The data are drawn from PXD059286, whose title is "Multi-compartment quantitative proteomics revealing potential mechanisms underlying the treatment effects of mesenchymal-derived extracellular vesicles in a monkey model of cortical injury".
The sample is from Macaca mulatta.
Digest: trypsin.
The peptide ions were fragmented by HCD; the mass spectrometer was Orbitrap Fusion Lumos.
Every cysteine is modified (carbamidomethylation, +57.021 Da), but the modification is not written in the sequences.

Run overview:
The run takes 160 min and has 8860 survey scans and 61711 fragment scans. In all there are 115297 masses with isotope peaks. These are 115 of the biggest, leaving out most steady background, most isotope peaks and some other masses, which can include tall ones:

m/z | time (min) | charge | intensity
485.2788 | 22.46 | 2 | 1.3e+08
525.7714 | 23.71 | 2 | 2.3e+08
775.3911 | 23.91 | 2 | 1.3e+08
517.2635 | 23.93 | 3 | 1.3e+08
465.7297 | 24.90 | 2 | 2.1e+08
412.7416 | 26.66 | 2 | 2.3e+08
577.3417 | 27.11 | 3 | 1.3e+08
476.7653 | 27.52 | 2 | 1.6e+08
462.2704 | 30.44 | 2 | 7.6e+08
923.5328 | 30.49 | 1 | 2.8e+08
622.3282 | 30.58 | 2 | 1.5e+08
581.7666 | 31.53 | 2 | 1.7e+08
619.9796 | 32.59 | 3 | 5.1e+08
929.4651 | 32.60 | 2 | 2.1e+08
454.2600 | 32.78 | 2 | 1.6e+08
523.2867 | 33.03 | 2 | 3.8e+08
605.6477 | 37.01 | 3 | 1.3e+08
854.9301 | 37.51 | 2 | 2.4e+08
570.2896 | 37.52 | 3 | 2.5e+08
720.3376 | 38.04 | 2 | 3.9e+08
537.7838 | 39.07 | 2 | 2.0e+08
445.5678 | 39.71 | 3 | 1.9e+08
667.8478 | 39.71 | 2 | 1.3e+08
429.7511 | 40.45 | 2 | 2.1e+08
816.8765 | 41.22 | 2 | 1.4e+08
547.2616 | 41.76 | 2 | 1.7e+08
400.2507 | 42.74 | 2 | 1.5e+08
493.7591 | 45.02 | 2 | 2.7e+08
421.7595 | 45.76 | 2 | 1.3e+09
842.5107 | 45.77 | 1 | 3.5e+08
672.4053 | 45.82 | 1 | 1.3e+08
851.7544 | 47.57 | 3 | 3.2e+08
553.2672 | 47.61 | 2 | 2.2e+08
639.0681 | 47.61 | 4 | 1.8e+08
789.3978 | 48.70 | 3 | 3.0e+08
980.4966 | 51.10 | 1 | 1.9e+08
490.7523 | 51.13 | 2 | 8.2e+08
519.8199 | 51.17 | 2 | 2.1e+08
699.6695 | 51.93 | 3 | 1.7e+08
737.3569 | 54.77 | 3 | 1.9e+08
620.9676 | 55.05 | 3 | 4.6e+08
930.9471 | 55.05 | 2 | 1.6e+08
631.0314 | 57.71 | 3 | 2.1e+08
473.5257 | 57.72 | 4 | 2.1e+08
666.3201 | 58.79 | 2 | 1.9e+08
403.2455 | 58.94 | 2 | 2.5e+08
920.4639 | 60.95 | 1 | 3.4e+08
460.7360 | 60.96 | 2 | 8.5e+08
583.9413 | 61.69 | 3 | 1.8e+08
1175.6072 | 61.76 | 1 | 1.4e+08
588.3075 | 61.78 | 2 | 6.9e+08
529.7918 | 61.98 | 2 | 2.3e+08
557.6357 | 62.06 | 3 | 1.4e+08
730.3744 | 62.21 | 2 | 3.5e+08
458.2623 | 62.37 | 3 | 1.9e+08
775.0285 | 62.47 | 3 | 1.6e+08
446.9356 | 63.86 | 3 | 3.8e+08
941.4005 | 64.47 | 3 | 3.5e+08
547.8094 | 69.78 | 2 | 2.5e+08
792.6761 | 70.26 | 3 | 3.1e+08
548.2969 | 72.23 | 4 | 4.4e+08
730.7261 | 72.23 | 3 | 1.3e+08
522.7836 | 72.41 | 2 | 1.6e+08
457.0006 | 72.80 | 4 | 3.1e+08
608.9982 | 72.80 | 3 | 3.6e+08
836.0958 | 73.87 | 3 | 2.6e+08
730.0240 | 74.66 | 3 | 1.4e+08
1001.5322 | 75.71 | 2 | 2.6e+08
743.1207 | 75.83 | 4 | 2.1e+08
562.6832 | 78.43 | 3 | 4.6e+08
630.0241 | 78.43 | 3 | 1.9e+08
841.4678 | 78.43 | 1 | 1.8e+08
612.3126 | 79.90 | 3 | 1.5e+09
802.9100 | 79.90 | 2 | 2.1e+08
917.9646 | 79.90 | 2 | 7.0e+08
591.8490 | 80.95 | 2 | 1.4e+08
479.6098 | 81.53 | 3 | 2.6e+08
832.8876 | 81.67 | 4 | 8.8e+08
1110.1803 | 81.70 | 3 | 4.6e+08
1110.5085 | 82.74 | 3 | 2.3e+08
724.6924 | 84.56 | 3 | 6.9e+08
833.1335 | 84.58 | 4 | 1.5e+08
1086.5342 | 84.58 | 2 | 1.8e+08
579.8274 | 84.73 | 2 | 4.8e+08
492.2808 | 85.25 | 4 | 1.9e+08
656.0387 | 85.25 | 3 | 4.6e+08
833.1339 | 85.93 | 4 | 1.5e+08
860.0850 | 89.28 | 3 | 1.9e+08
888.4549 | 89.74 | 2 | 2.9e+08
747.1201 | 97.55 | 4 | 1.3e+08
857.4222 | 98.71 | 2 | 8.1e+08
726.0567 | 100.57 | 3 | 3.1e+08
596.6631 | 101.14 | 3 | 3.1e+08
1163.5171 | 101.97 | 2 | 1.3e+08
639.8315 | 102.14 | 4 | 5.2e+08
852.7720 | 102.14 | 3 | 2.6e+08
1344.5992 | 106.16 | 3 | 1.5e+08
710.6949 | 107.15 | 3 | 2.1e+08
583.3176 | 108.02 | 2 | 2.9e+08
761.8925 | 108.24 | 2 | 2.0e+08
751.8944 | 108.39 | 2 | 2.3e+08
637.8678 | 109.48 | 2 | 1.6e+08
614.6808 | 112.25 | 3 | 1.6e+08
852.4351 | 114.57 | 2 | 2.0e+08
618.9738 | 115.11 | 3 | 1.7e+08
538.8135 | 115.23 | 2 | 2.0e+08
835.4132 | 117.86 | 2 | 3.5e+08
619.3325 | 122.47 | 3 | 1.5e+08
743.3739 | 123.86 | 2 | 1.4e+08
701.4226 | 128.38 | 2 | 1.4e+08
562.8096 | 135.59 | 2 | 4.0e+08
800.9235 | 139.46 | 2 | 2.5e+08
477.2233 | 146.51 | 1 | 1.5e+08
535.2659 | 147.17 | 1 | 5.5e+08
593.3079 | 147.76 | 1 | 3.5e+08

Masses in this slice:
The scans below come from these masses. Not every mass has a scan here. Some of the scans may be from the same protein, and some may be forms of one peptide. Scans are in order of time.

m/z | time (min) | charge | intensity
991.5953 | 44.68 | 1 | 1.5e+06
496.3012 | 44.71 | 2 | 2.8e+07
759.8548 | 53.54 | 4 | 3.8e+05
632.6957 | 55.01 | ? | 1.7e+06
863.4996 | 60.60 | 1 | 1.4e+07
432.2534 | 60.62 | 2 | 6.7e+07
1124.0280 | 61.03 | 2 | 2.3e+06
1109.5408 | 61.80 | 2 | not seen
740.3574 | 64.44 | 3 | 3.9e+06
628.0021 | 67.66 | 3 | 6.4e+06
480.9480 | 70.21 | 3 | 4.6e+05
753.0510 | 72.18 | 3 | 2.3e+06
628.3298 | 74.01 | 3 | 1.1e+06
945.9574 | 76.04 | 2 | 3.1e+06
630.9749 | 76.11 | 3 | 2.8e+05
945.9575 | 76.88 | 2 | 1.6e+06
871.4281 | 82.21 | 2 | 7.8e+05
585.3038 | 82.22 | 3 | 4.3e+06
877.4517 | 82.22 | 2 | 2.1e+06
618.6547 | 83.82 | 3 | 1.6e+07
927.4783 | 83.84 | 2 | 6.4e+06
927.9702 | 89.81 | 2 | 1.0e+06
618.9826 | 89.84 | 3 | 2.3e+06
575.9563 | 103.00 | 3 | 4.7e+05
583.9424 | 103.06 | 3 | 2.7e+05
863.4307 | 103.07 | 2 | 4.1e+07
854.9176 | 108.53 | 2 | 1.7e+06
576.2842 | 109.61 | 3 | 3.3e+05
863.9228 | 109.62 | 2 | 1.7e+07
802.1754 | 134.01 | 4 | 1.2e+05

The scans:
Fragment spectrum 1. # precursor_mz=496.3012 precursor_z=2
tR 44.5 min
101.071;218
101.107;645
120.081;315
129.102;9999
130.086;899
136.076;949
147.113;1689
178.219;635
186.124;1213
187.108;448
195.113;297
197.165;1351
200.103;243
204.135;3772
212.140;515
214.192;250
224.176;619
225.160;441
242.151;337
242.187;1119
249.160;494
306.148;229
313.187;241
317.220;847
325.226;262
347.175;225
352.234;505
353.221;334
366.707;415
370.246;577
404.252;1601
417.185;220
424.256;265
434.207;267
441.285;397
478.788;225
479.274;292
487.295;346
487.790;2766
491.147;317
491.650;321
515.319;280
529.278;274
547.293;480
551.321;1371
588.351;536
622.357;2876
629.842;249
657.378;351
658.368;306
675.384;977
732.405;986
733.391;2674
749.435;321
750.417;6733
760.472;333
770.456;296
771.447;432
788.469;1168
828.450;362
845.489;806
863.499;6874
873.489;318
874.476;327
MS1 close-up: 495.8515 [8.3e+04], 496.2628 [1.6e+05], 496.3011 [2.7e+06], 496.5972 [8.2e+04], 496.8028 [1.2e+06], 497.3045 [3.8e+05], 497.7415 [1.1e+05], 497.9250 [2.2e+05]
Assignments:
immonium Q 101.071
a(1) 101.107
immonium F 120.081
y(1)-H2O 129.102
y(1)-NH3 130.086
y(1) 147.113
y(2)-H2O 186.124
y(2)-NH3 187.108
internal QA 200.103
y(2) 204.135
b(4)-H2O++ 212.140
a(2) 214.192
b(2)-H2O 224.176
b(2)-NH3 225.160
internal LQ 242.151
b(2) 242.187
internal AFS 306.148
internal LQA 313.187
y(3) 317.220
internal QAF 347.175
b(3)-H2O 352.234
b(3)-NH3 353.221
y(7)-H2O++ 366.707
b(3) 370.246
y(4) 404.252
b(4)-NH3 424.256
internal QAFS 434.207
b(4) 441.285
parent-H2O++ 487.295
parent-NH3++ 487.790
y(5) 551.321
b(5) 588.351
y(6) 622.357
b(6)-H2O 657.378
b(6) 675.384
y(7)-H2O 732.405
y(7)-NH3 733.391
y(7) 750.417
a(7) 760.472
b(7)-H2O 770.456
b(7)-NH3 771.447
b(7) 788.469
b(8) 845.489
y(8) 863.499
Candidate: KLQAFSLGK
Confidence: confident
Also possible: none

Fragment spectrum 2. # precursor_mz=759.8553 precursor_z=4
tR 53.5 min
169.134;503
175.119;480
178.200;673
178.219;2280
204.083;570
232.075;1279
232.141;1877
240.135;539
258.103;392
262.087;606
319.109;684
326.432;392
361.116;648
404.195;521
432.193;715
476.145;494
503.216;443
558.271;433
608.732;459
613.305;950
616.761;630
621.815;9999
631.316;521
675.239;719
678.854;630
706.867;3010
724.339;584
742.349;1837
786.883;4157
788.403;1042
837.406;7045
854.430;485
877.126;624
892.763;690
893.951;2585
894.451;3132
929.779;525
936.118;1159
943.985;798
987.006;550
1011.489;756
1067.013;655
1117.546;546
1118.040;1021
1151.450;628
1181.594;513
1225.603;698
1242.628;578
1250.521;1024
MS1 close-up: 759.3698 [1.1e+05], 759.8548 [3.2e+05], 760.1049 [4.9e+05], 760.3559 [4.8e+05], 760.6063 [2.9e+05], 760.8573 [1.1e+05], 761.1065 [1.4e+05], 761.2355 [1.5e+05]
Assignments:
y(1) 175.119
a(2) 204.083
b(2) 232.075
y(2) 232.141
internal TC 262.087
internal TCG 319.109
b(3) 361.116
internal ITCG 432.193
b(4) 476.145
y(12)-NH3++ 613.305
b(11)-H2O++ 616.761
y(12)++ 621.815
b(6) 675.239
y(14)++ 706.867
y(15)++ 786.883
y(16)++ 837.406
y(24)+++ 854.430
y(25)+++ 892.763
y(17)++ 893.951
y(17)++ 13C 894.451
y(19)++ 987.006
y(20)++ 1067.013
y(21)++ 1117.546
y(21)++ 13C 1118.040
b(10) 1151.450
y(22)++ 1181.594
y(12)-NH3 1225.603
y(12) 1242.628
b(11) 1250.521
Candidate: ACEDAQKTCSVITCGIPVTNGTP[+15.9949]GRDGR
Confidence: likely
Also possible: none

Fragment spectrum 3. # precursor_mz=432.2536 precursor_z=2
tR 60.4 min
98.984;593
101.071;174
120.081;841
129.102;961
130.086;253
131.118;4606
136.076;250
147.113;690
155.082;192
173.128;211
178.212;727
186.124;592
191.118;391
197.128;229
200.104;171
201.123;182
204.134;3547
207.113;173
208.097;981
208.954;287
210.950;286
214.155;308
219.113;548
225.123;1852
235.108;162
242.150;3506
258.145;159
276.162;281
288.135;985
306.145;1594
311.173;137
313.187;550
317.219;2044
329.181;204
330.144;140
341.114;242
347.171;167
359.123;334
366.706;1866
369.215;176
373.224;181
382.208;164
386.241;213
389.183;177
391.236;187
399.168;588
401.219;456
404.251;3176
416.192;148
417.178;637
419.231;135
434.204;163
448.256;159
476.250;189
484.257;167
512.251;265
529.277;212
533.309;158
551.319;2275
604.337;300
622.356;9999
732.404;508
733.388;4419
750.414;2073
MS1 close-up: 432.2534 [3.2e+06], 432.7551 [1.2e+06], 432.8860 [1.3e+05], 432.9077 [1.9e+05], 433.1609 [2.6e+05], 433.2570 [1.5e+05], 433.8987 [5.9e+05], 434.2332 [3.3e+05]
Relative to scan 1, the neutral mass is about 128.10 Da lighter. Shared peaks include scan 1's y(1), y(2), y(3), y(4), y(5), y(6) and y(7). Moved by the same mass: that scan's b(3) to 242.150 (b(2) here), b(4) to 313.187 (b(3) here).
Assignments:
immonium Q 101.071
immonium F 120.081
y(1)-H2O 129.102
y(1)-NH3 130.086
y(1) 147.113
internal SL-CO 173.128
y(2)-H2O 186.124
internal AF-CO 191.118
internal QA 200.104
internal SL 201.123
y(2) 204.134
internal FS-CO 207.113
a(2) 214.155
internal AF 219.113
b(2)-NH3 225.123
internal FS 235.108
b(2) 242.150
internal SLG 258.145
y(5)++ 276.162
internal AFS-H2O 288.135
internal AFS 306.145
b(3) 313.187
y(3) 317.219
internal QAF 347.171
y(7)-H2O++ 366.706
y(4)-H2O 386.241
y(4) 404.251
internal AFSL 419.231
internal QAFS 434.204
b(5)-H2O 529.277
y(5)-H2O 533.309
y(5) 551.319
y(6) 622.356
y(7)-H2O 732.404
y(7)-NH3 733.388
y(7) 750.414
Candidate: LQAFSLGK
Confidence: confident
Also possible: none

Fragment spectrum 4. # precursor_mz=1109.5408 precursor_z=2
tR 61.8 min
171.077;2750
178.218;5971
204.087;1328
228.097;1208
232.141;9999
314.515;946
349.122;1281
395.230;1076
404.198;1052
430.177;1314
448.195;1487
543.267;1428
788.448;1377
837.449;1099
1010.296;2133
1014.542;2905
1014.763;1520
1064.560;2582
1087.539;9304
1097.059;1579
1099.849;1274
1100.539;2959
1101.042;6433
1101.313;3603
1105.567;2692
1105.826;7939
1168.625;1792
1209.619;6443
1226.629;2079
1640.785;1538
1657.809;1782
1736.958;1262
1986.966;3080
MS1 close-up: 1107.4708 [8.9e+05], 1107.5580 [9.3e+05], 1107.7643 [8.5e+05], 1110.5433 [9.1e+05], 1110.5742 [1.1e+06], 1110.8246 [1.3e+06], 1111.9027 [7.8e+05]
Assignments:
y(2) 232.141
b(3) 349.122
b(4)-H2O 430.177
b(4) 448.195
b(5)-H2O 543.267
parent-H2O++ 1100.539
parent-NH3++ 1101.042
y(12)-NH3 1209.619
y(12) 1226.629
b(16)-H2O 1640.785
y(16) 1657.809
b(19) 1986.966
Candidate: TCSVITCGIPVTNGTPGRDGR
Confidence: probable
Also possible: none

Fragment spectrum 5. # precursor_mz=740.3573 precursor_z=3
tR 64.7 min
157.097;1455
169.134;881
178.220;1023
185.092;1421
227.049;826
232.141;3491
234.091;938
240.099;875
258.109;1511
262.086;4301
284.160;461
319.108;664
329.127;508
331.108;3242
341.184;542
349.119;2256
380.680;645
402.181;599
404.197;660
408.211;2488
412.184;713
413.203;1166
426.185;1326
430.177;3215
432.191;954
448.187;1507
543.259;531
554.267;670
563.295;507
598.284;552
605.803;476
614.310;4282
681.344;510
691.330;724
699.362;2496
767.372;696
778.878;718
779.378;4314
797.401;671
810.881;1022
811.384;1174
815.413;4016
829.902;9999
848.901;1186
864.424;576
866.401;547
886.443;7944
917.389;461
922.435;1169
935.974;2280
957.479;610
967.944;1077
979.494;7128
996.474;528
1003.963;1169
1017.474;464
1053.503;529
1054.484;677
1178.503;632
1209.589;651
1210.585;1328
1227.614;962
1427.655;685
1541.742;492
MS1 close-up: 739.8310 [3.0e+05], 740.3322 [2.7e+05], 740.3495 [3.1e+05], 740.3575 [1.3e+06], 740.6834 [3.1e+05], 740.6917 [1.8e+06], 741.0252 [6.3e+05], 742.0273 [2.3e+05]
Against scan 4, this peptide measures about 0.98 Da heavier. Shared peaks include scan 4's b(3), b(4) and y(2). Shifted by that mass: that scan's y(12) to 1227.614.
Assignments:
y(2) 232.141
a(2) 234.091
b(2) 262.086
internal TCG 319.108
b(3)-H2O 331.108
b(3) 349.119
y(8)++ 408.211
internal PVTN[+0.9840] 413.203
b(4)-H2O 430.177
internal ITCG 432.191
b(4) 448.187
b(5)-H2O 543.259
y(12)++ 614.310
y(14)++ 699.362
y(15)++ 779.378
y(8)-H2O 797.401
y(8) 815.413
y(16)++ 829.902
y(17)++ 886.443
y(18)++ 935.974
y(19)++ 979.494
y(12)-NH3 1210.585
y(12) 1227.614
Candidate: TCSVITCGIPVTN[+0.9840]GTPGRDGR
Confidence: probable
Also possible: none

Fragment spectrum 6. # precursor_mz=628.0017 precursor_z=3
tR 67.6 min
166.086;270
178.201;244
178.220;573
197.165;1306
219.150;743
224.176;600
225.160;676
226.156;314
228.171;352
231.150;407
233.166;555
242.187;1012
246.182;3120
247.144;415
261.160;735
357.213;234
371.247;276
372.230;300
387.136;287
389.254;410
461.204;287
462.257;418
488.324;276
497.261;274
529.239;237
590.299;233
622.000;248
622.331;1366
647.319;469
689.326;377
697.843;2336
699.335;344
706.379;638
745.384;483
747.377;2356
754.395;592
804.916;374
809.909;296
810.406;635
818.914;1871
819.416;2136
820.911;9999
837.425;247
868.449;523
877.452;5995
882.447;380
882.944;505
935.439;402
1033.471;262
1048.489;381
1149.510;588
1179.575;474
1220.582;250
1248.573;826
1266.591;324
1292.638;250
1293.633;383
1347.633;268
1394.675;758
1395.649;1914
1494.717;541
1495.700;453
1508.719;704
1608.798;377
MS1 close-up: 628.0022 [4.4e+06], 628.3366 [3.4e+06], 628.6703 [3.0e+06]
Assignments:
internal FV-CO 219.150
b(2)-H2O 224.176
b(2)-NH3 225.160
y(2)-H2O 228.171
internal LF-CO 233.166
b(2) 242.187
y(2) 246.182
internal FV 247.144
internal LF 261.160
y(3)-H2O 357.213
b(3)-H2O 371.247
b(3)-NH3 372.230
b(3) 389.254
internal PFSE 461.204
y(4) 462.257
b(4) 488.324
y(8)++ 497.261
y(10)++ 590.299
parent-H2O+++ 622.000
parent-NH3+++ 622.331
y(11)++ 647.319
y(12)-NH3++ 689.326
y(12)++ 697.843
y(6) 706.379
b(13)-H2O++ 745.384
y(13)++ 747.377
b(13)++ 754.395
b(14)-H2O++ 809.909
b(14)-NH3++ 810.406
b(14)++ 818.914
y(7)-H2O 819.416
y(14)++ 820.911
y(7) 837.425
b(15)++ 868.449
y(15)++ 877.452
y(11) 1293.633
y(12) 1394.675
Candidate: KLFVTNGERMPFSEVK
Confidence: confident
Also possible: none

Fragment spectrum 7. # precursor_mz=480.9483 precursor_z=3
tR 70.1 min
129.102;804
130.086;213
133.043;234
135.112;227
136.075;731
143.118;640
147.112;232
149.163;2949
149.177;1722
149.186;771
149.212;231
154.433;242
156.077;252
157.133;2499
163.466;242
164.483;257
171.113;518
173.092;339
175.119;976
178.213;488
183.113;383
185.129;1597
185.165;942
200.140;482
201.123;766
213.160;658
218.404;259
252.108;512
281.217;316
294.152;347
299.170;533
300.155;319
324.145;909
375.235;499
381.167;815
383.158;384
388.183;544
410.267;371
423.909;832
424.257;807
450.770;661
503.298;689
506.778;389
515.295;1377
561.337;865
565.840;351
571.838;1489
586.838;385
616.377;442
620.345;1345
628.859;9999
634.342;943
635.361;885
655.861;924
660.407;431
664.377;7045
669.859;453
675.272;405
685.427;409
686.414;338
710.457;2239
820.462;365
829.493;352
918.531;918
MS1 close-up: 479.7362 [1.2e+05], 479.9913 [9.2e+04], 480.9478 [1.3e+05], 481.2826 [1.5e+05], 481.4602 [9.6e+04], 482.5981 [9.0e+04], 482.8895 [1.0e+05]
Assignments:
a(2) 157.133
y(1) 175.119
internal SL-H2O 183.113
b(2) 185.129
internal SL 201.123
b(3) 299.170
y(3) 375.235
y(7)++ 450.770
y(4) 503.298
y(8)-NH3++ 506.778
y(8)++ 515.295
y(9)++ 571.838
y(5) 616.377
y(10)-NH3++ 620.345
y(10)++ 628.859
y(11)-NH3++ 655.861
y(11)++ 664.377
Candidate: LANLERQLQSLR
Confidence: confident
Also possible: none

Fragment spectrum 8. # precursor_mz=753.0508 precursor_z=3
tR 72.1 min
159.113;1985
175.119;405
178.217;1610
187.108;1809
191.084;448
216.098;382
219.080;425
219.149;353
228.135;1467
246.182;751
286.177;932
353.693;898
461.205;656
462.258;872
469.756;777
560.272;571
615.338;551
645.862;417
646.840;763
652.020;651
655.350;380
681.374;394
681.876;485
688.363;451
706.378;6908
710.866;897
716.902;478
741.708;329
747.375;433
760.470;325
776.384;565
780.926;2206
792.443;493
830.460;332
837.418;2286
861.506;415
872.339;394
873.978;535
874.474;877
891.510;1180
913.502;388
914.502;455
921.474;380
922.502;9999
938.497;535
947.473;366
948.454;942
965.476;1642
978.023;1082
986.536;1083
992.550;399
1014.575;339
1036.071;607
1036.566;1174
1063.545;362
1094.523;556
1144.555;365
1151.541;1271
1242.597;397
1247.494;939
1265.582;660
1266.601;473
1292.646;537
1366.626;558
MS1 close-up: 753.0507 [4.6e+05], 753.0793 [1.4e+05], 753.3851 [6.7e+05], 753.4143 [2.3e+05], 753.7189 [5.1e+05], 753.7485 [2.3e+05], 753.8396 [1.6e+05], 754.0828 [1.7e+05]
Assignments:
a(2) 191.084
internal TN 216.098
b(2) 219.080
y(2) 246.182
y(6)++ 353.693
internal PFSE 461.205
y(4) 462.258
internal PFSEV 560.272
b(12)++ 646.840
y(6)-H2O 688.363
y(6) 706.378
b(13)++ 710.866
parent-NH3+++ 747.375
b(14)++ 776.384
b(7) 792.443
y(7) 837.418
b(8)-NH3 874.474
b(8) 891.510
y(8)-H2O 947.473
y(8)-NH3 948.454
y(8) 965.476
b(9) 992.550
y(19)++ 1063.545
y(9) 1094.523
y(10) 1151.541
y(11) 1265.582
y(12) 1366.626
Candidate: MSGKKLFVTNGEQMPFSEVK
Confidence: confident
Also possible: none

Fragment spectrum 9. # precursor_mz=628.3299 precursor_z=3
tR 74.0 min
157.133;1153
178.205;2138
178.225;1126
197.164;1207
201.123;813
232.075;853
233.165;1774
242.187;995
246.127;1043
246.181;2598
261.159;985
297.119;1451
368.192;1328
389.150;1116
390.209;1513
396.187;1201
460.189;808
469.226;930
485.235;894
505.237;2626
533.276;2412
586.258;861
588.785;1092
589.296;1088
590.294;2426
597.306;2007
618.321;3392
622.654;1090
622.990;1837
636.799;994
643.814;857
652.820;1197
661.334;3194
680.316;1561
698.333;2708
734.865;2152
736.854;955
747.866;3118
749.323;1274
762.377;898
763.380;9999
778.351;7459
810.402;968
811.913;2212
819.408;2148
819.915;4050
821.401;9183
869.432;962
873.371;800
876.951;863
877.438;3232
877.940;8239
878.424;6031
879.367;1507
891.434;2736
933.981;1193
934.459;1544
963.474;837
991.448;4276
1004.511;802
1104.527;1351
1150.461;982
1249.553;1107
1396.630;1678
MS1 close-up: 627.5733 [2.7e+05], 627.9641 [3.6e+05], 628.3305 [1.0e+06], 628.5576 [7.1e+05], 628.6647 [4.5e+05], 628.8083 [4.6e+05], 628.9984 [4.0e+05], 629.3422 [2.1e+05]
Compared with scan 6, this peptide measures about 0.98 Da heavier. Recurring here: scan 6's b(2), y(2) and y(10)++. Shifted by that mass, divided by the ion's charge: that scan's b(14)++ to 819.408, y(12)++ to 698.333, y(13)++ to 747.866, y(14)++ to 821.401, y(15)++ to 877.940.
Assignments:
b(2) 242.187
y(2) 246.181
y(10)++ 590.294
parent-NH3+++ 622.654
parent-NH3+++ 13C 622.990
y(12)++ 698.333
y(13)++ 747.866
b(14)-H2O++ 810.402
b(14)++ 819.408
b(14)++ 13C 819.915
y(14)++ 821.401
y(15)-NH3++ 869.432
y(15)++ 877.940
Candidate: KLFVTN[+0.9840]GERMPFSEVK
Confidence: probable
Also possible: none

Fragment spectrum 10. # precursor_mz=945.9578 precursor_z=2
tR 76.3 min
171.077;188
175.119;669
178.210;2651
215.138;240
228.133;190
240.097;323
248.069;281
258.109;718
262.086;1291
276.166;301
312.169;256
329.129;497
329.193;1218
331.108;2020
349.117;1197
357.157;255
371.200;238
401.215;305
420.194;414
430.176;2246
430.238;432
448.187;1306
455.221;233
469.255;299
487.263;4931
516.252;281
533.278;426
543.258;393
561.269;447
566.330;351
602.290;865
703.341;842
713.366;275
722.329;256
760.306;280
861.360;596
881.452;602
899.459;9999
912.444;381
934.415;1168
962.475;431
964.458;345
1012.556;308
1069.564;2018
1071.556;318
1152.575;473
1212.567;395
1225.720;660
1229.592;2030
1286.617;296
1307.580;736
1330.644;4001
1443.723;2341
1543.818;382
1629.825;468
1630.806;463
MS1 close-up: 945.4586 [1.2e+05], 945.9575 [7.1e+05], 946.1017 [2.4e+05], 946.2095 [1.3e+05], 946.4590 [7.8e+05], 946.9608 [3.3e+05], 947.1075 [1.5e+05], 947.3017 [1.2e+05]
Compared with scan 5, this peptide measures about 328.15 Da lighter. Recurring here: scan 5's b(2), b(3) and b(4). Shifted by that mass: that scan's y(8) to 487.263 (y(5) here), y(12) to 899.459 (y(9) here).
Assignments:
y(1) 175.119
internal IT 215.138
internal CS 248.069
b(2) 262.086
y(3)-NH3 312.169
y(3) 329.193
b(3)-H2O 331.108
b(3) 349.117
a(4) 420.194
b(4)-H2O 430.176
y(4) 430.238
b(4) 448.187
y(5)-H2O 469.255
y(5) 487.263
a(5) 533.278
b(5)-H2O 543.258
b(5) 561.269
y(6) 602.290
y(7) 703.341
y(14)-H2O++ 713.366
b(8)-H2O 861.360
y(9)-H2O 881.452
y(9) 899.459
y(11) 1069.564
y(12)-NH3 1212.567
y(12) 1229.592
y(13) 1330.644
y(14) 1443.723
y(16) 1629.825
Candidate: TCSVITCGIPVTN[+0.9840]GTPGR
Confidence: confident
Also possible: none

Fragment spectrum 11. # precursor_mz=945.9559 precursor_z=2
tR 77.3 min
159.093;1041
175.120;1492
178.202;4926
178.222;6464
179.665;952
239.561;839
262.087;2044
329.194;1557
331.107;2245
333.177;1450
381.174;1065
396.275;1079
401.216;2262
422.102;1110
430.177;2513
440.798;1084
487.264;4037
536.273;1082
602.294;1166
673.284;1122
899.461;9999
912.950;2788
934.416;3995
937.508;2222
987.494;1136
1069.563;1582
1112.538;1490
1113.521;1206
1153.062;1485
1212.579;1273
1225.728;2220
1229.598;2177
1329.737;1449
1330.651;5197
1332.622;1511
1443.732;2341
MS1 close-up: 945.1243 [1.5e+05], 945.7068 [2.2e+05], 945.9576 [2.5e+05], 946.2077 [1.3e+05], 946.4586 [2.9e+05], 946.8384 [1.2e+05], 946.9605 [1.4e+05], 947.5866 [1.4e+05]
Same precursor as scan 10. Recurring here: scan 10's y(3), y(5), y(6), y(9), y(11), y(12), y(13) and y(14).
Assignments:
y(1) 175.120
b(2) 262.087
y(3) 329.194
b(3)-H2O 331.107
b(4)-H2O 430.177
y(5) 487.264
y(6) 602.294
y(9) 899.461
y(11) 1069.563
y(12)-NH3 1212.579
y(12) 1229.598
y(13) 1330.651
y(14) 1443.732
Candidate: TCSVITCGIPVTN[+0.9840]GTPGR
Confidence: confident
Also possible: none

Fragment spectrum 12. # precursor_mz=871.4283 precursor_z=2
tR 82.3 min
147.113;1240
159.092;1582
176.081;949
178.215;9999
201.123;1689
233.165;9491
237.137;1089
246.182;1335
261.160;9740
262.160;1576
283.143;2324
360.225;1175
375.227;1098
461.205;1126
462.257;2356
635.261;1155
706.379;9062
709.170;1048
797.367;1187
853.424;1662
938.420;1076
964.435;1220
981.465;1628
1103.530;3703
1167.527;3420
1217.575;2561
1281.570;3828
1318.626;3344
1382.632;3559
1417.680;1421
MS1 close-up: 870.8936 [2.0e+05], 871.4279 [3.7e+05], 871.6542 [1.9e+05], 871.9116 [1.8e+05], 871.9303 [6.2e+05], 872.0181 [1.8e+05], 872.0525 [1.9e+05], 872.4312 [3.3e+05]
Compared with scan 8, the neutral mass is about 515.29 Da lighter. The peaks in common include that scan's y(2), y(4) and y(6).
Assignments:
y(1) 147.113
internal VT 201.123
a(2) 233.165
y(2) 246.182
b(2) 261.160
b(3) 360.225
y(3) 375.227
internal PFSE 461.205
y(4) 462.257
y(6) 706.379
y(7) 853.424
y(8)-NH3 964.435
y(8) 981.465
y(10) 1167.527
y(11)-CH4SO 1217.575
y(11) 1281.570
y(12)-CH4SO 1318.626
y(12) 1382.632
Candidate: LFVTNGEQM[+15.9949]PFSEVK
Confidence: confident
Also possible: none

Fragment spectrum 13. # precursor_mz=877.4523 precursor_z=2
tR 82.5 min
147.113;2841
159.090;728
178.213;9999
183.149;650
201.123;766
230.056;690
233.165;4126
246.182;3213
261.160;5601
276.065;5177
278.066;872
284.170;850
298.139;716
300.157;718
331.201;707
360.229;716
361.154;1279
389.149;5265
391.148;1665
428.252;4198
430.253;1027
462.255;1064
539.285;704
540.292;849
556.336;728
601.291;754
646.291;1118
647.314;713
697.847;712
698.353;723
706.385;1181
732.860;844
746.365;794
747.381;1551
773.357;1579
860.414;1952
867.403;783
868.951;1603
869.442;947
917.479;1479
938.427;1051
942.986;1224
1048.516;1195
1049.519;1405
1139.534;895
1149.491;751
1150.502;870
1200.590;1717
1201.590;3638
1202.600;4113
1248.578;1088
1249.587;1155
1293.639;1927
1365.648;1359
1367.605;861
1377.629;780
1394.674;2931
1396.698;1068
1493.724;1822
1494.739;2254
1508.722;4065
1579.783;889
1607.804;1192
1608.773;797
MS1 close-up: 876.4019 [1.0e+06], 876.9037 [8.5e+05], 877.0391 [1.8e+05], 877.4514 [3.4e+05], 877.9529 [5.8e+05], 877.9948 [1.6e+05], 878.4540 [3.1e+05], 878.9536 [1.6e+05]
Compared with scan 6, this peptide measures about 128.09 Da lighter. Shared peaks include scan 6's y(2), y(4), y(6), y(11), y(11)++, y(12), y(12)++ and y(13)++. Moved by the same mass: that scan's b(3) to 261.160 (b(2) here), b(4) to 360.229 (b(3) here).
Assignments:
y(1) 147.113
a(2) 233.165
y(2) 246.182
b(2) 261.160
b(3) 360.229
y(4) 462.255
y(11)++ 647.314
y(12)++ 697.847
y(12)++ 13C 698.353
y(6) 706.385
y(13)++ 747.381
parent-NH3++ 868.951
b(8) 917.479
b(9) 1048.516
b(9) 13C 1049.519
y(11) 1293.639
y(12)-NH3 1377.629
y(12) 1394.674
y(13) 1493.724
y(13) 13C 1494.739
b(13) 1508.722
b(14) 1607.804
Candidate: LFVTNGERMPFSEVK
Confidence: confident
Also possible: none
Likely interfering peptide: CDIYPGEDFVQPPSK, 2+, precursor 876.40. Ions: b(2) 276.065, y(3) 331.201, b(3) 389.149, y(4) 428.252, y(11) 1200.590

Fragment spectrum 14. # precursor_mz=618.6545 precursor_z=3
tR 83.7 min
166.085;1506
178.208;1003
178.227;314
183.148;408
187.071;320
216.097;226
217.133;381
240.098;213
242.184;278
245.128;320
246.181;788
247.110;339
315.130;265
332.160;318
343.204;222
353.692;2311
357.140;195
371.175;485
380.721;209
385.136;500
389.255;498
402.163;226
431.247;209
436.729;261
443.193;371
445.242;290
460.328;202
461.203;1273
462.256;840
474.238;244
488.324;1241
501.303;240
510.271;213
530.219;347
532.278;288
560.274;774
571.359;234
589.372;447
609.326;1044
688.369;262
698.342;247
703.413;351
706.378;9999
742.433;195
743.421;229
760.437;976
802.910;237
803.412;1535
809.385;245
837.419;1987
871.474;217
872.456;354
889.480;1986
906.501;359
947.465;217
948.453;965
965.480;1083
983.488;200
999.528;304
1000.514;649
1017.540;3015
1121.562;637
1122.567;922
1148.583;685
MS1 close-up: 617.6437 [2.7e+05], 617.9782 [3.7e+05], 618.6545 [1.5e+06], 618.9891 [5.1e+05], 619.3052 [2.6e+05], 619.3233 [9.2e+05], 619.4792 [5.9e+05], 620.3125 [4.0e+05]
Relative to scan 8, the neutral mass is about 403.19 Da lighter. The peaks in common include that scan's y(2), y(4), y(6), y(6)++, y(7) and y(8). Shifted by that mass, divided by the ion's charge: scan 8's b(7) to 389.255 (b(3) here), b(8) to 488.324 (b(4) here), b(9) to 589.372 (b(5) here), b(12)++ to 445.242 (b(8)++ here).
Assignments:
internal GE 187.071
internal TN 216.097
internal PF-CO 217.133
b(2) 242.184
internal PF 245.128
y(2) 246.181
internal GEQ 315.130
internal PFS 332.160
b(6)-H2O++ 343.204
y(6)++ 353.692
b(7)++ 380.721
b(3) 389.255
internal TNGE 402.163
b(8)-NH3++ 436.729
b(8)++ 445.242
a(4) 460.328
internal PFSE 461.203
y(4) 462.256
y(8)-H2O++ 474.238
b(4) 488.324
internal PFSEV 560.274
b(5)-H2O 571.359
b(5) 589.372
y(5) 609.326
y(6)-H2O 688.369
b(6) 703.413
y(6) 706.378
b(7)-H2O 742.433
b(7) 760.437
y(7) 837.419
b(8)-H2O 871.474
b(8)-NH3 872.456
b(8) 889.480
y(8)-H2O 947.465
y(8)-NH3 948.453
y(8) 965.480
b(9)-H2O 999.528
b(9)-NH3 1000.514
b(9) 1017.540
b(10) 1148.583
Candidate: KLFVTNGEQMPFSEVK
Confidence: confident
Also possible: none

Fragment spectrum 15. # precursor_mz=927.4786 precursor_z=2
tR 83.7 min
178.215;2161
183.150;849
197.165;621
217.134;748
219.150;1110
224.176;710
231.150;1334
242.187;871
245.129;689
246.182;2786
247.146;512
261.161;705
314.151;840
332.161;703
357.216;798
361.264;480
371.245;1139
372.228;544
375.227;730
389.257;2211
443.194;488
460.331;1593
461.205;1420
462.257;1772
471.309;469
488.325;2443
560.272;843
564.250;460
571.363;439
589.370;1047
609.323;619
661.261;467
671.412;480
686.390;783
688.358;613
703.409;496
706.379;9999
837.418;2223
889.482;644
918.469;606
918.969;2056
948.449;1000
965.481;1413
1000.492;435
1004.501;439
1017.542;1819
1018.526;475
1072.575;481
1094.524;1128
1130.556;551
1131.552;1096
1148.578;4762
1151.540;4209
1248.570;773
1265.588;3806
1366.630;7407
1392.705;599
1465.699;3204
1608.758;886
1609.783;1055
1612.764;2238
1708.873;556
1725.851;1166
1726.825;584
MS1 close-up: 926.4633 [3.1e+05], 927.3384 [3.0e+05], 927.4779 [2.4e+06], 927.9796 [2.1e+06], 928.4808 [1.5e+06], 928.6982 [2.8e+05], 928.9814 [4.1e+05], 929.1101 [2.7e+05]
Same neutral mass as scan 14, in a different charge state and at about the same time. Recurring here: that scan's b(9), b(10), y(2), y(4), y(5), y(6), y(7) and y(8).
Assignments:
internal PF-CO 217.134
internal FV-CO 219.150
b(2)-H2O 224.176
b(2) 242.187
internal PF 245.129
y(2) 246.182
internal FV 247.146
internal LF 261.161
internal PFS-H2O 314.151
internal PFS 332.161
y(3)-H2O 357.216
a(3) 361.264
b(3)-H2O 371.245
b(3)-NH3 372.228
y(3) 375.227
b(3) 389.257
a(4) 460.331
internal PFSE 461.205
y(4) 462.257
b(4) 488.325
internal PFSEV 560.272
b(5)-H2O 571.363
b(5) 589.370
y(5) 609.323
b(6)-NH3 686.390
y(6)-H2O 688.358
b(6) 703.409
y(6) 706.379
y(7) 837.418
b(8) 889.482
parent-H2O++ 918.469
parent-NH3++ 918.969
y(8)-NH3 948.449
y(8) 965.481
b(9) 1017.542
y(9) 1094.524
b(10)-H2O 1130.556
b(10)-NH3 1131.552
b(10) 1148.578
y(10) 1151.540
y(11)-NH3 1248.570
y(11) 1265.588
y(12) 1366.630
b(12) 1392.705
y(13) 1465.699
b(14) 1608.758
y(14) 1612.764
y(15) 1725.851
Candidate: KLFVTNGEQMPFSEVK
Confidence: confident
Also possible: none

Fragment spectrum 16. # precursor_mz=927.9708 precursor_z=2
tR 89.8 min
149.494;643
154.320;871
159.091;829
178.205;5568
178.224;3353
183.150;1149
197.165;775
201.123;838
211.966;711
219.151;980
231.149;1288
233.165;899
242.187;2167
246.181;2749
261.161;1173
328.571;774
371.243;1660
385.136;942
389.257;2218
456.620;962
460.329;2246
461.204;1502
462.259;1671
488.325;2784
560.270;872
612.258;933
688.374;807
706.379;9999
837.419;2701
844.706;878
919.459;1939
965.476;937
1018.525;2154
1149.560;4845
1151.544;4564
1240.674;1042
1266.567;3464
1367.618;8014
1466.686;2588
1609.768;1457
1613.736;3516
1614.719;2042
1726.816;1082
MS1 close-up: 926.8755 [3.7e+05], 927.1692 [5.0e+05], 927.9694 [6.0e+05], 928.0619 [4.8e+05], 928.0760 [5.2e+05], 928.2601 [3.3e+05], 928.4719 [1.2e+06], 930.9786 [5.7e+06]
Relative to scan 15, the neutral mass is about 0.98 Da heavier. Shared peaks include that scan's b(3), b(4), y(2), y(4), y(6), y(7), y(8) and y(10). Moved by the same mass: that scan's b(9) to 1018.525, b(10) to 1149.560, b(14) to 1609.768, y(11) to 1266.567, y(12) to 1367.618.
Assignments:
internal VT 201.123
internal LF-CO 233.165
b(2) 242.187
y(2) 246.181
internal LF 261.161
b(3)-H2O 371.243
b(3) 389.257
a(4) 460.329
internal PFSE 461.204
y(4) 462.259
b(4) 488.325
internal PFSEV 560.270
y(6)-H2O 688.374
y(6) 706.379
y(7) 837.419
parent-NH3++ 919.459
y(8) 965.476
b(9) 1018.525
b(10) 1149.560
y(10) 1151.544
y(11) 1266.567
y(12) 1367.618
y(13) 1466.686
b(14) 1609.768
y(14) 1613.736
y(15) 1726.816
Candidate: KLFVTN[+0.9840]GEQMPFSEVK
Confidence: confident
Also possible: none

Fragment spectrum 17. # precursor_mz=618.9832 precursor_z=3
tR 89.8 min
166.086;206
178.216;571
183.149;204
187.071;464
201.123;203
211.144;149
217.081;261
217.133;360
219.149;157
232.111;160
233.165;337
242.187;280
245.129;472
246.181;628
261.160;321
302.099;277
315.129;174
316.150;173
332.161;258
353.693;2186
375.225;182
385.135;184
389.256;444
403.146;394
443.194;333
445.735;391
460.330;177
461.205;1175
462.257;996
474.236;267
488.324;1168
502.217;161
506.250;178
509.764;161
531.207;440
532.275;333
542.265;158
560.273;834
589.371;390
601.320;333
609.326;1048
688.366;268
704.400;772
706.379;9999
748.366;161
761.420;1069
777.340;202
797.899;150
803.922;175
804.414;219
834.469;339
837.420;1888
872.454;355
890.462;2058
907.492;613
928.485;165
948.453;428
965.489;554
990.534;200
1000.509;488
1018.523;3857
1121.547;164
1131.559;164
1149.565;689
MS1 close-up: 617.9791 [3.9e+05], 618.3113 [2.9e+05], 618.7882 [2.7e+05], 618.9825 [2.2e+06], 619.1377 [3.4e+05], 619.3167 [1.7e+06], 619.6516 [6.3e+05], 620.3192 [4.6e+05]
Same neutral mass as scan 16, at another charge and at about the same time. Shared peaks include that scan's b(3), b(4), b(9), b(10), y(2), y(4), y(6) and y(7).
Assignments:
internal GE 187.071
internal VT 201.123
internal TN[+0.9840] 217.081
internal PF-CO 217.133
internal LF-CO 233.165
b(2) 242.187
internal PF 245.129
y(2) 246.181
internal LF 261.160
internal N[+0.9840]GE 302.099
internal GEQ 315.129
internal VTN[+0.9840] 316.150
internal PFS 332.161
y(6)++ 353.693
y(3) 375.225
b(3) 389.256
internal TN[+0.9840]GE 403.146
b(8)++ 445.735
a(4) 460.330
internal PFSE 461.205
y(4) 462.257
y(8)-H2O++ 474.236
b(4) 488.324
b(9)++ 509.764
internal PFSEV 560.273
b(5) 589.371
y(5) 609.326
y(6)-H2O 688.366
b(6) 704.400
y(6) 706.379
b(7) 761.420
y(7) 837.420
b(8)-H2O 872.454
b(8) 890.462
y(8)-NH3 948.453
a(9) 990.534
b(9)-H2O 1000.509
b(9) 1018.523
b(10)-H2O 1131.559
b(10) 1149.565
Candidate: KLFVTN[+0.9840]GEQMPFSEVK
Confidence: confident
Also possible: none

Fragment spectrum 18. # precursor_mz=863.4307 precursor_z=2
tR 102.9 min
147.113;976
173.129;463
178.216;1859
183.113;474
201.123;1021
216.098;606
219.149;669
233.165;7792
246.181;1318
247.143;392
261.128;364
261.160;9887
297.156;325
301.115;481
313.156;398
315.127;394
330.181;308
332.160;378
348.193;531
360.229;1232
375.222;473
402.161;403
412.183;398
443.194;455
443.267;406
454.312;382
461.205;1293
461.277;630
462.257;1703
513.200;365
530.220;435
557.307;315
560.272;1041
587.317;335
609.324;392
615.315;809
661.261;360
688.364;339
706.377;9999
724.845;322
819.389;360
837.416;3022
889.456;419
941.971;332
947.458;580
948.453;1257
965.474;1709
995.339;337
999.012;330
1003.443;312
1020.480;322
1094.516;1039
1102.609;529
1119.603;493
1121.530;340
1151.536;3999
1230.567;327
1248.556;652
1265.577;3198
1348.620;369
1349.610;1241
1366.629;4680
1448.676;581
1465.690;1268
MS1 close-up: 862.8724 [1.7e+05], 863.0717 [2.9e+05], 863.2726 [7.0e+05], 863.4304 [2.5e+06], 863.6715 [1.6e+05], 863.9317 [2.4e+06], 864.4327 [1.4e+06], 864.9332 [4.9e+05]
Compared with scan 12, this peptide measures about 16.00 Da lighter. Recurring here: that scan's b(2), b(3), y(1), y(2), y(3), y(4) and y(6). Moved by the same mass: that scan's y(7) to 837.416, y(8) to 965.474, y(10) to 1151.536, y(11) to 1265.577, y(12) to 1366.629.
Assignments:
y(1) 147.113
internal VT-CO 173.129
internal VT-H2O 183.113
internal VT 201.123
internal TN 216.098
internal FV-CO 219.149
a(2) 233.165
y(2) 246.181
internal FV 247.143
b(2) 261.160
internal NGE 301.115
internal GEQ 315.127
internal FVT-H2O 330.181
internal PFS 332.160
internal FVT 348.193
b(3) 360.229
y(3) 375.222
internal TNGE 402.161
b(4)-H2O 443.267
internal PFSE 461.205
b(4) 461.277
y(4) 462.257
b(5)-H2O 557.307
internal PFSEV 560.272
y(5) 609.324
b(6)-NH3 615.315
y(6)-H2O 688.364
y(6) 706.377
y(13)-NH3++ 724.845
y(7) 837.416
y(8)-H2O 947.458
y(8)-NH3 948.453
y(8) 965.474
b(9)-NH3 1003.443
b(9) 1020.480
y(9) 1094.516
y(10) 1151.536
y(11)-NH3 1248.556
y(11) 1265.577
y(12)-H2O 1348.620
y(12)-NH3 1349.610
y(12) 1366.629
y(13)-NH3 1448.676
y(13) 1465.690
Candidate: LFVTNGEQMPFSEVK
Confidence: confident
Also possible: none

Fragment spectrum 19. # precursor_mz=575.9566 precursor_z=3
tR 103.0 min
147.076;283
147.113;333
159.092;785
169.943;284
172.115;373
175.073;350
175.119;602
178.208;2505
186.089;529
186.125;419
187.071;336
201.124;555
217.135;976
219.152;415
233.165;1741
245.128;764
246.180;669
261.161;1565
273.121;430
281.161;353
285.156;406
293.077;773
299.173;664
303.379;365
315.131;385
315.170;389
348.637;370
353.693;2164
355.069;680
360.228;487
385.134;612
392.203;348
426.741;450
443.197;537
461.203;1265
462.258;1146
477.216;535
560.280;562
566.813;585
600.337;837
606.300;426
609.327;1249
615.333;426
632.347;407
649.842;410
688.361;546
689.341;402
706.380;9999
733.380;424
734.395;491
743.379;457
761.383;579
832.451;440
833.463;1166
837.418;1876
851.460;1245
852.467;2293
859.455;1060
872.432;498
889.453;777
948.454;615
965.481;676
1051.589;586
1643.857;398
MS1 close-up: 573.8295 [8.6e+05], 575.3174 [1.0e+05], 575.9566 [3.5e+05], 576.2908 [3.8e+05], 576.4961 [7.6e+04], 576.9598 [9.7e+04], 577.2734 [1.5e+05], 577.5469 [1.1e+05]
The same neutral mass as scan 18, at another charge and at about the same time. Recurring here: that scan's b(3), y(1), y(2), y(4), y(5), y(6), y(7) and y(8).
Assignments:
y(1) 147.113
internal GE 187.071
internal VT 201.124
internal PF-CO 217.135
a(2) 233.165
internal PF 245.128
y(2) 246.180
b(2) 261.161
internal TNG 273.121
internal GEQ 315.131
internal VTN 315.170
y(6)++ 353.693
b(3) 360.228
internal PFSE 461.203
y(4) 462.258
y(5) 609.327
b(6) 632.347
y(6)-H2O 688.361
y(6)-NH3 689.341
y(6) 706.380
b(7)-H2O 743.379
b(7) 761.383
y(7) 837.418
b(8) 889.453
y(8)-NH3 948.454
y(8) 965.481
Candidate: LFVTNGEQMPFSEVK
Confidence: confident
Also possible: none

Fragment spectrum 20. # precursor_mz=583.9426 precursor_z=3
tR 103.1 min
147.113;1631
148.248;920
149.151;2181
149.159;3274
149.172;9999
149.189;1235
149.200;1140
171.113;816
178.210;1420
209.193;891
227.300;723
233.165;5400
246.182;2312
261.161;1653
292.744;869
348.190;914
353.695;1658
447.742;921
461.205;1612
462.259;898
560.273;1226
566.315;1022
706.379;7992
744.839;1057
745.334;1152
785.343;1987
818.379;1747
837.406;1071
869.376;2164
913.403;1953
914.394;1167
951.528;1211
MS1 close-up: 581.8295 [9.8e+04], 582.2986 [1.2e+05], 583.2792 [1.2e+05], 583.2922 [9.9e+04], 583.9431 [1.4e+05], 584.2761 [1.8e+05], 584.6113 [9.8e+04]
Relative to scan 19, this peptide measures about 23.96 Da heavier. The peaks in common include that scan's b(2), y(1), y(2), y(4), y(6) and y(6)++. Moved by the same mass: that scan's b(7) to 785.343, b(8) to 913.403.
Assignments:
y(1) 147.113
a(2) 233.165
y(2) 246.182
b(2) 261.161
internal FVT 348.190
y(6)++ 353.695
internal PFSE 461.205
y(4) 462.259
internal PFSEV 560.273
y(6) 706.379
y(13)++ 745.334
b(7) 785.343
b(8) 913.403
Candidate: LFVTNGEQMPFSEVK, carrying an aluminium ion in place of three protons (+23.958 Da) at an undetermined site
Confidence: probable
Also possible: none

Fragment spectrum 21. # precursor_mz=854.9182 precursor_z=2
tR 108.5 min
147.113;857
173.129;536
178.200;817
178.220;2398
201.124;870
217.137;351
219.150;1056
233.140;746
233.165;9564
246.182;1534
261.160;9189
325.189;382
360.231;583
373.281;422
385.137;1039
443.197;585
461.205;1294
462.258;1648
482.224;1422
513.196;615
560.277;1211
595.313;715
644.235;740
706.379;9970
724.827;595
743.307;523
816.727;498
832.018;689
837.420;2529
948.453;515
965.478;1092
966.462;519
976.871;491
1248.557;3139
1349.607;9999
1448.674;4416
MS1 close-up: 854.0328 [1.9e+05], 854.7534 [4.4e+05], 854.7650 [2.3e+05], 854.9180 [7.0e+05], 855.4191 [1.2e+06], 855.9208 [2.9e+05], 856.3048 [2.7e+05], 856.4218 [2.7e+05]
Relative to scan 18, this peptide measures about 17.03 Da lighter. The peaks in common include that scan's b(2), b(3), y(1), y(2), y(4), y(6), y(7) and y(8). Moved by the same mass: scan 18's y(11) to 1248.557, y(12) to 1349.607, y(13) to 1448.674.
Assignments:
y(1) 147.113
internal VT-CO 173.129
internal VT 201.124
a(2) 233.165
y(2) 246.182
b(2) 261.160
b(3) 360.231
internal TN[-17.0265]GE 385.137
internal PFSE 461.205
y(4) 462.258
internal PFSEV 560.277
y(6) 706.379
y(7) 837.420
y(8)-NH3 948.453
y(8) 965.478
y(11) 1248.557
y(12) 1349.607
y(13) 1448.674
Candidate: LFVTN[-17.0265]GEQMPFSEVK
Confidence: likely
Also possible: none

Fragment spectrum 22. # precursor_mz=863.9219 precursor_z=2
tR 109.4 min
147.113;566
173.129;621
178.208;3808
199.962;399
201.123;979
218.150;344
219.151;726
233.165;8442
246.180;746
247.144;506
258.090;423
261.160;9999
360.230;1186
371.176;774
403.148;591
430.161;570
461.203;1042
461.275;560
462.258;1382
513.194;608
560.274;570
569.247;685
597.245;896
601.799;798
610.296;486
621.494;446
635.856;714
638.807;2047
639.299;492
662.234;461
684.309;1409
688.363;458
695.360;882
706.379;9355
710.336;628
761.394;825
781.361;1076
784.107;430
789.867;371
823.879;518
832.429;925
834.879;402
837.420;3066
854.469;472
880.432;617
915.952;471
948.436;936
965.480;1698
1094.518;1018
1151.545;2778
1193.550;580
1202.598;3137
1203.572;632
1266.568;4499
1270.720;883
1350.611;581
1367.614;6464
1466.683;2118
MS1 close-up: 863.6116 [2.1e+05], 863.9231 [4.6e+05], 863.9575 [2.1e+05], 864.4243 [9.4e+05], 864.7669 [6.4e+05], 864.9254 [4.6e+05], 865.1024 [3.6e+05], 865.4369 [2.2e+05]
Against scan 19, the neutral mass is about 0.98 Da heavier. Recurring here: scan 19's b(2), b(3), y(1), y(2), y(4), y(6), y(7) and y(8).
Assignments:
y(1) 147.113
internal VT-CO 173.129
internal VT 201.123
internal FV-CO 219.151
a(2) 233.165
y(2) 246.180
internal FV 247.144
b(2) 261.160
b(3) 360.230
internal TN[+0.9840]GE 403.148
internal PFSE 461.203
b(4) 461.275
y(4) 462.258
internal PFSEV 560.274
y(12)++ 684.309
y(6)-H2O 688.363
y(6) 706.379
y(7) 837.420
y(8)-NH3 948.436
y(8) 965.480
y(9) 1094.518
y(10) 1151.545
y(11) 1266.568
y(12) 1367.614
y(13) 1466.683
Candidate: LFVTN[+0.9840]GEQMPFSEVK
Confidence: confident
Also possible: none

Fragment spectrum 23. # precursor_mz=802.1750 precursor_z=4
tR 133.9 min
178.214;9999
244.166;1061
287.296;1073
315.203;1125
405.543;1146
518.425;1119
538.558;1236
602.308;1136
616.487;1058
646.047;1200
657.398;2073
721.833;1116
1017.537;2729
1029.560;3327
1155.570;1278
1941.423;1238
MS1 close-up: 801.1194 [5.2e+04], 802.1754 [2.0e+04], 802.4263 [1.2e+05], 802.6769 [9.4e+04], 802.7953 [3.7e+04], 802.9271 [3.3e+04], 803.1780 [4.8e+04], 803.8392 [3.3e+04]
Assignments:
y(2) 244.166
y(3) 315.203
y(7) 657.398
b(9) 1017.537
y(20)++ 1029.560
Candidate: KLFVTNGEQMPFSEVKALCAGLQATVAAPK
Confidence: possible
Also possible: none

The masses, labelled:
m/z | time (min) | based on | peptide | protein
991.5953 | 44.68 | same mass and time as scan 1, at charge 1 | KLQAFSLGK | MBL1
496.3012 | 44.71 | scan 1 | KLQAFSLGK | MBL1
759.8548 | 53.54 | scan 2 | ACEDAQKTCSVITCGIPVTNGTP[+15.9949]GRDGR (uncertain) | MBL1, if the peptide is right
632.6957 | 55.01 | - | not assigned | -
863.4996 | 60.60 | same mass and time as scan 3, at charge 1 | LQAFSLGK | MBL1
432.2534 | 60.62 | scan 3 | LQAFSLGK | MBL1
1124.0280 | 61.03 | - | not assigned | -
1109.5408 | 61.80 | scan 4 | TCSVITCGIPVTNGTPGRDGR | MBL1
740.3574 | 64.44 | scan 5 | TCSVITCGIPVTN[+0.9840]GTPGRDGR | MBL1
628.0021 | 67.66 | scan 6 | KLFVTNGERMPFSEVK | MBL1
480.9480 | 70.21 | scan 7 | LANLERQLQSLR | MBL1
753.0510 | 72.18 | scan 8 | MSGKKLFVTNGEQMPFSEVK | a variant or close relative of MBL1
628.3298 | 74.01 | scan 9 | KLFVTN[+0.9840]GERMPFSEVK | MBL1
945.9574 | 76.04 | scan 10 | TCSVITCGIPVTN[+0.9840]GTPGR | MBL1
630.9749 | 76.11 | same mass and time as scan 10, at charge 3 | TCSVITCGIPVTN[+0.9840]GTPGR | MBL1
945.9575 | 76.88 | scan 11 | TCSVITCGIPVTN[+0.9840]GTPGR | MBL1
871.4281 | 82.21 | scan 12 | LFVTNGEQM[+15.9949]PFSEVK | a variant or close relative of MBL1
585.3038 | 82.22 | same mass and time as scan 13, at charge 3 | LFVTNGERMPFSEVK | MBL1
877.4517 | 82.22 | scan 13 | LFVTNGERMPFSEVK | MBL1
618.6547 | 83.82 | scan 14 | KLFVTNGEQMPFSEVK | a variant or close relative of MBL1
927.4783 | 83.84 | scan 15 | KLFVTNGEQMPFSEVK | a variant or close relative of MBL1
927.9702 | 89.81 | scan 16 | KLFVTN[+0.9840]GEQMPFSEVK | a variant or close relative of MBL1
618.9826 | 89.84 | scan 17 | KLFVTN[+0.9840]GEQMPFSEVK | a variant or close relative of MBL1
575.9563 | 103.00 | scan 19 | LFVTNGEQMPFSEVK | a variant or close relative of MBL1
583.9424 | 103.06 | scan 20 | LFVTNGEQMPFSEVK plus an aluminium ion in place of three protons (+23.958 Da), site not determined | a variant or close relative of MBL1
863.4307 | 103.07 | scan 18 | LFVTNGEQMPFSEVK | a variant or close relative of MBL1
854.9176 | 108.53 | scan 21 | LFVTN[-17.0265]GEQMPFSEVK (uncertain) | a variant or close relative of MBL1, if the peptide is right
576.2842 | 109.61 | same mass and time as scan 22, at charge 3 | LFVTN[+0.9840]GEQMPFSEVK | a variant or close relative of MBL1
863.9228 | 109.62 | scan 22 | LFVTN[+0.9840]GEQMPFSEVK | a variant or close relative of MBL1
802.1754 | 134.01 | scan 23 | KLFVTNGEQMPFSEVKALCAGLQATVAAPK (uncertain) | a variant or close relative of MBL1, if the peptide is right

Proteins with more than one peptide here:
- Scans 1, 3, 4, 5, 6, 7, 8, 9, 10, 11, 12, 13, 14, 15, 16, 17, 18, 19, 20 and 22: 10 peptides of Mannose-binding protein C (MBL1, A0A5F7ZTL1) or of its close relatives. Scans 2, 21 and 23 may belong here too.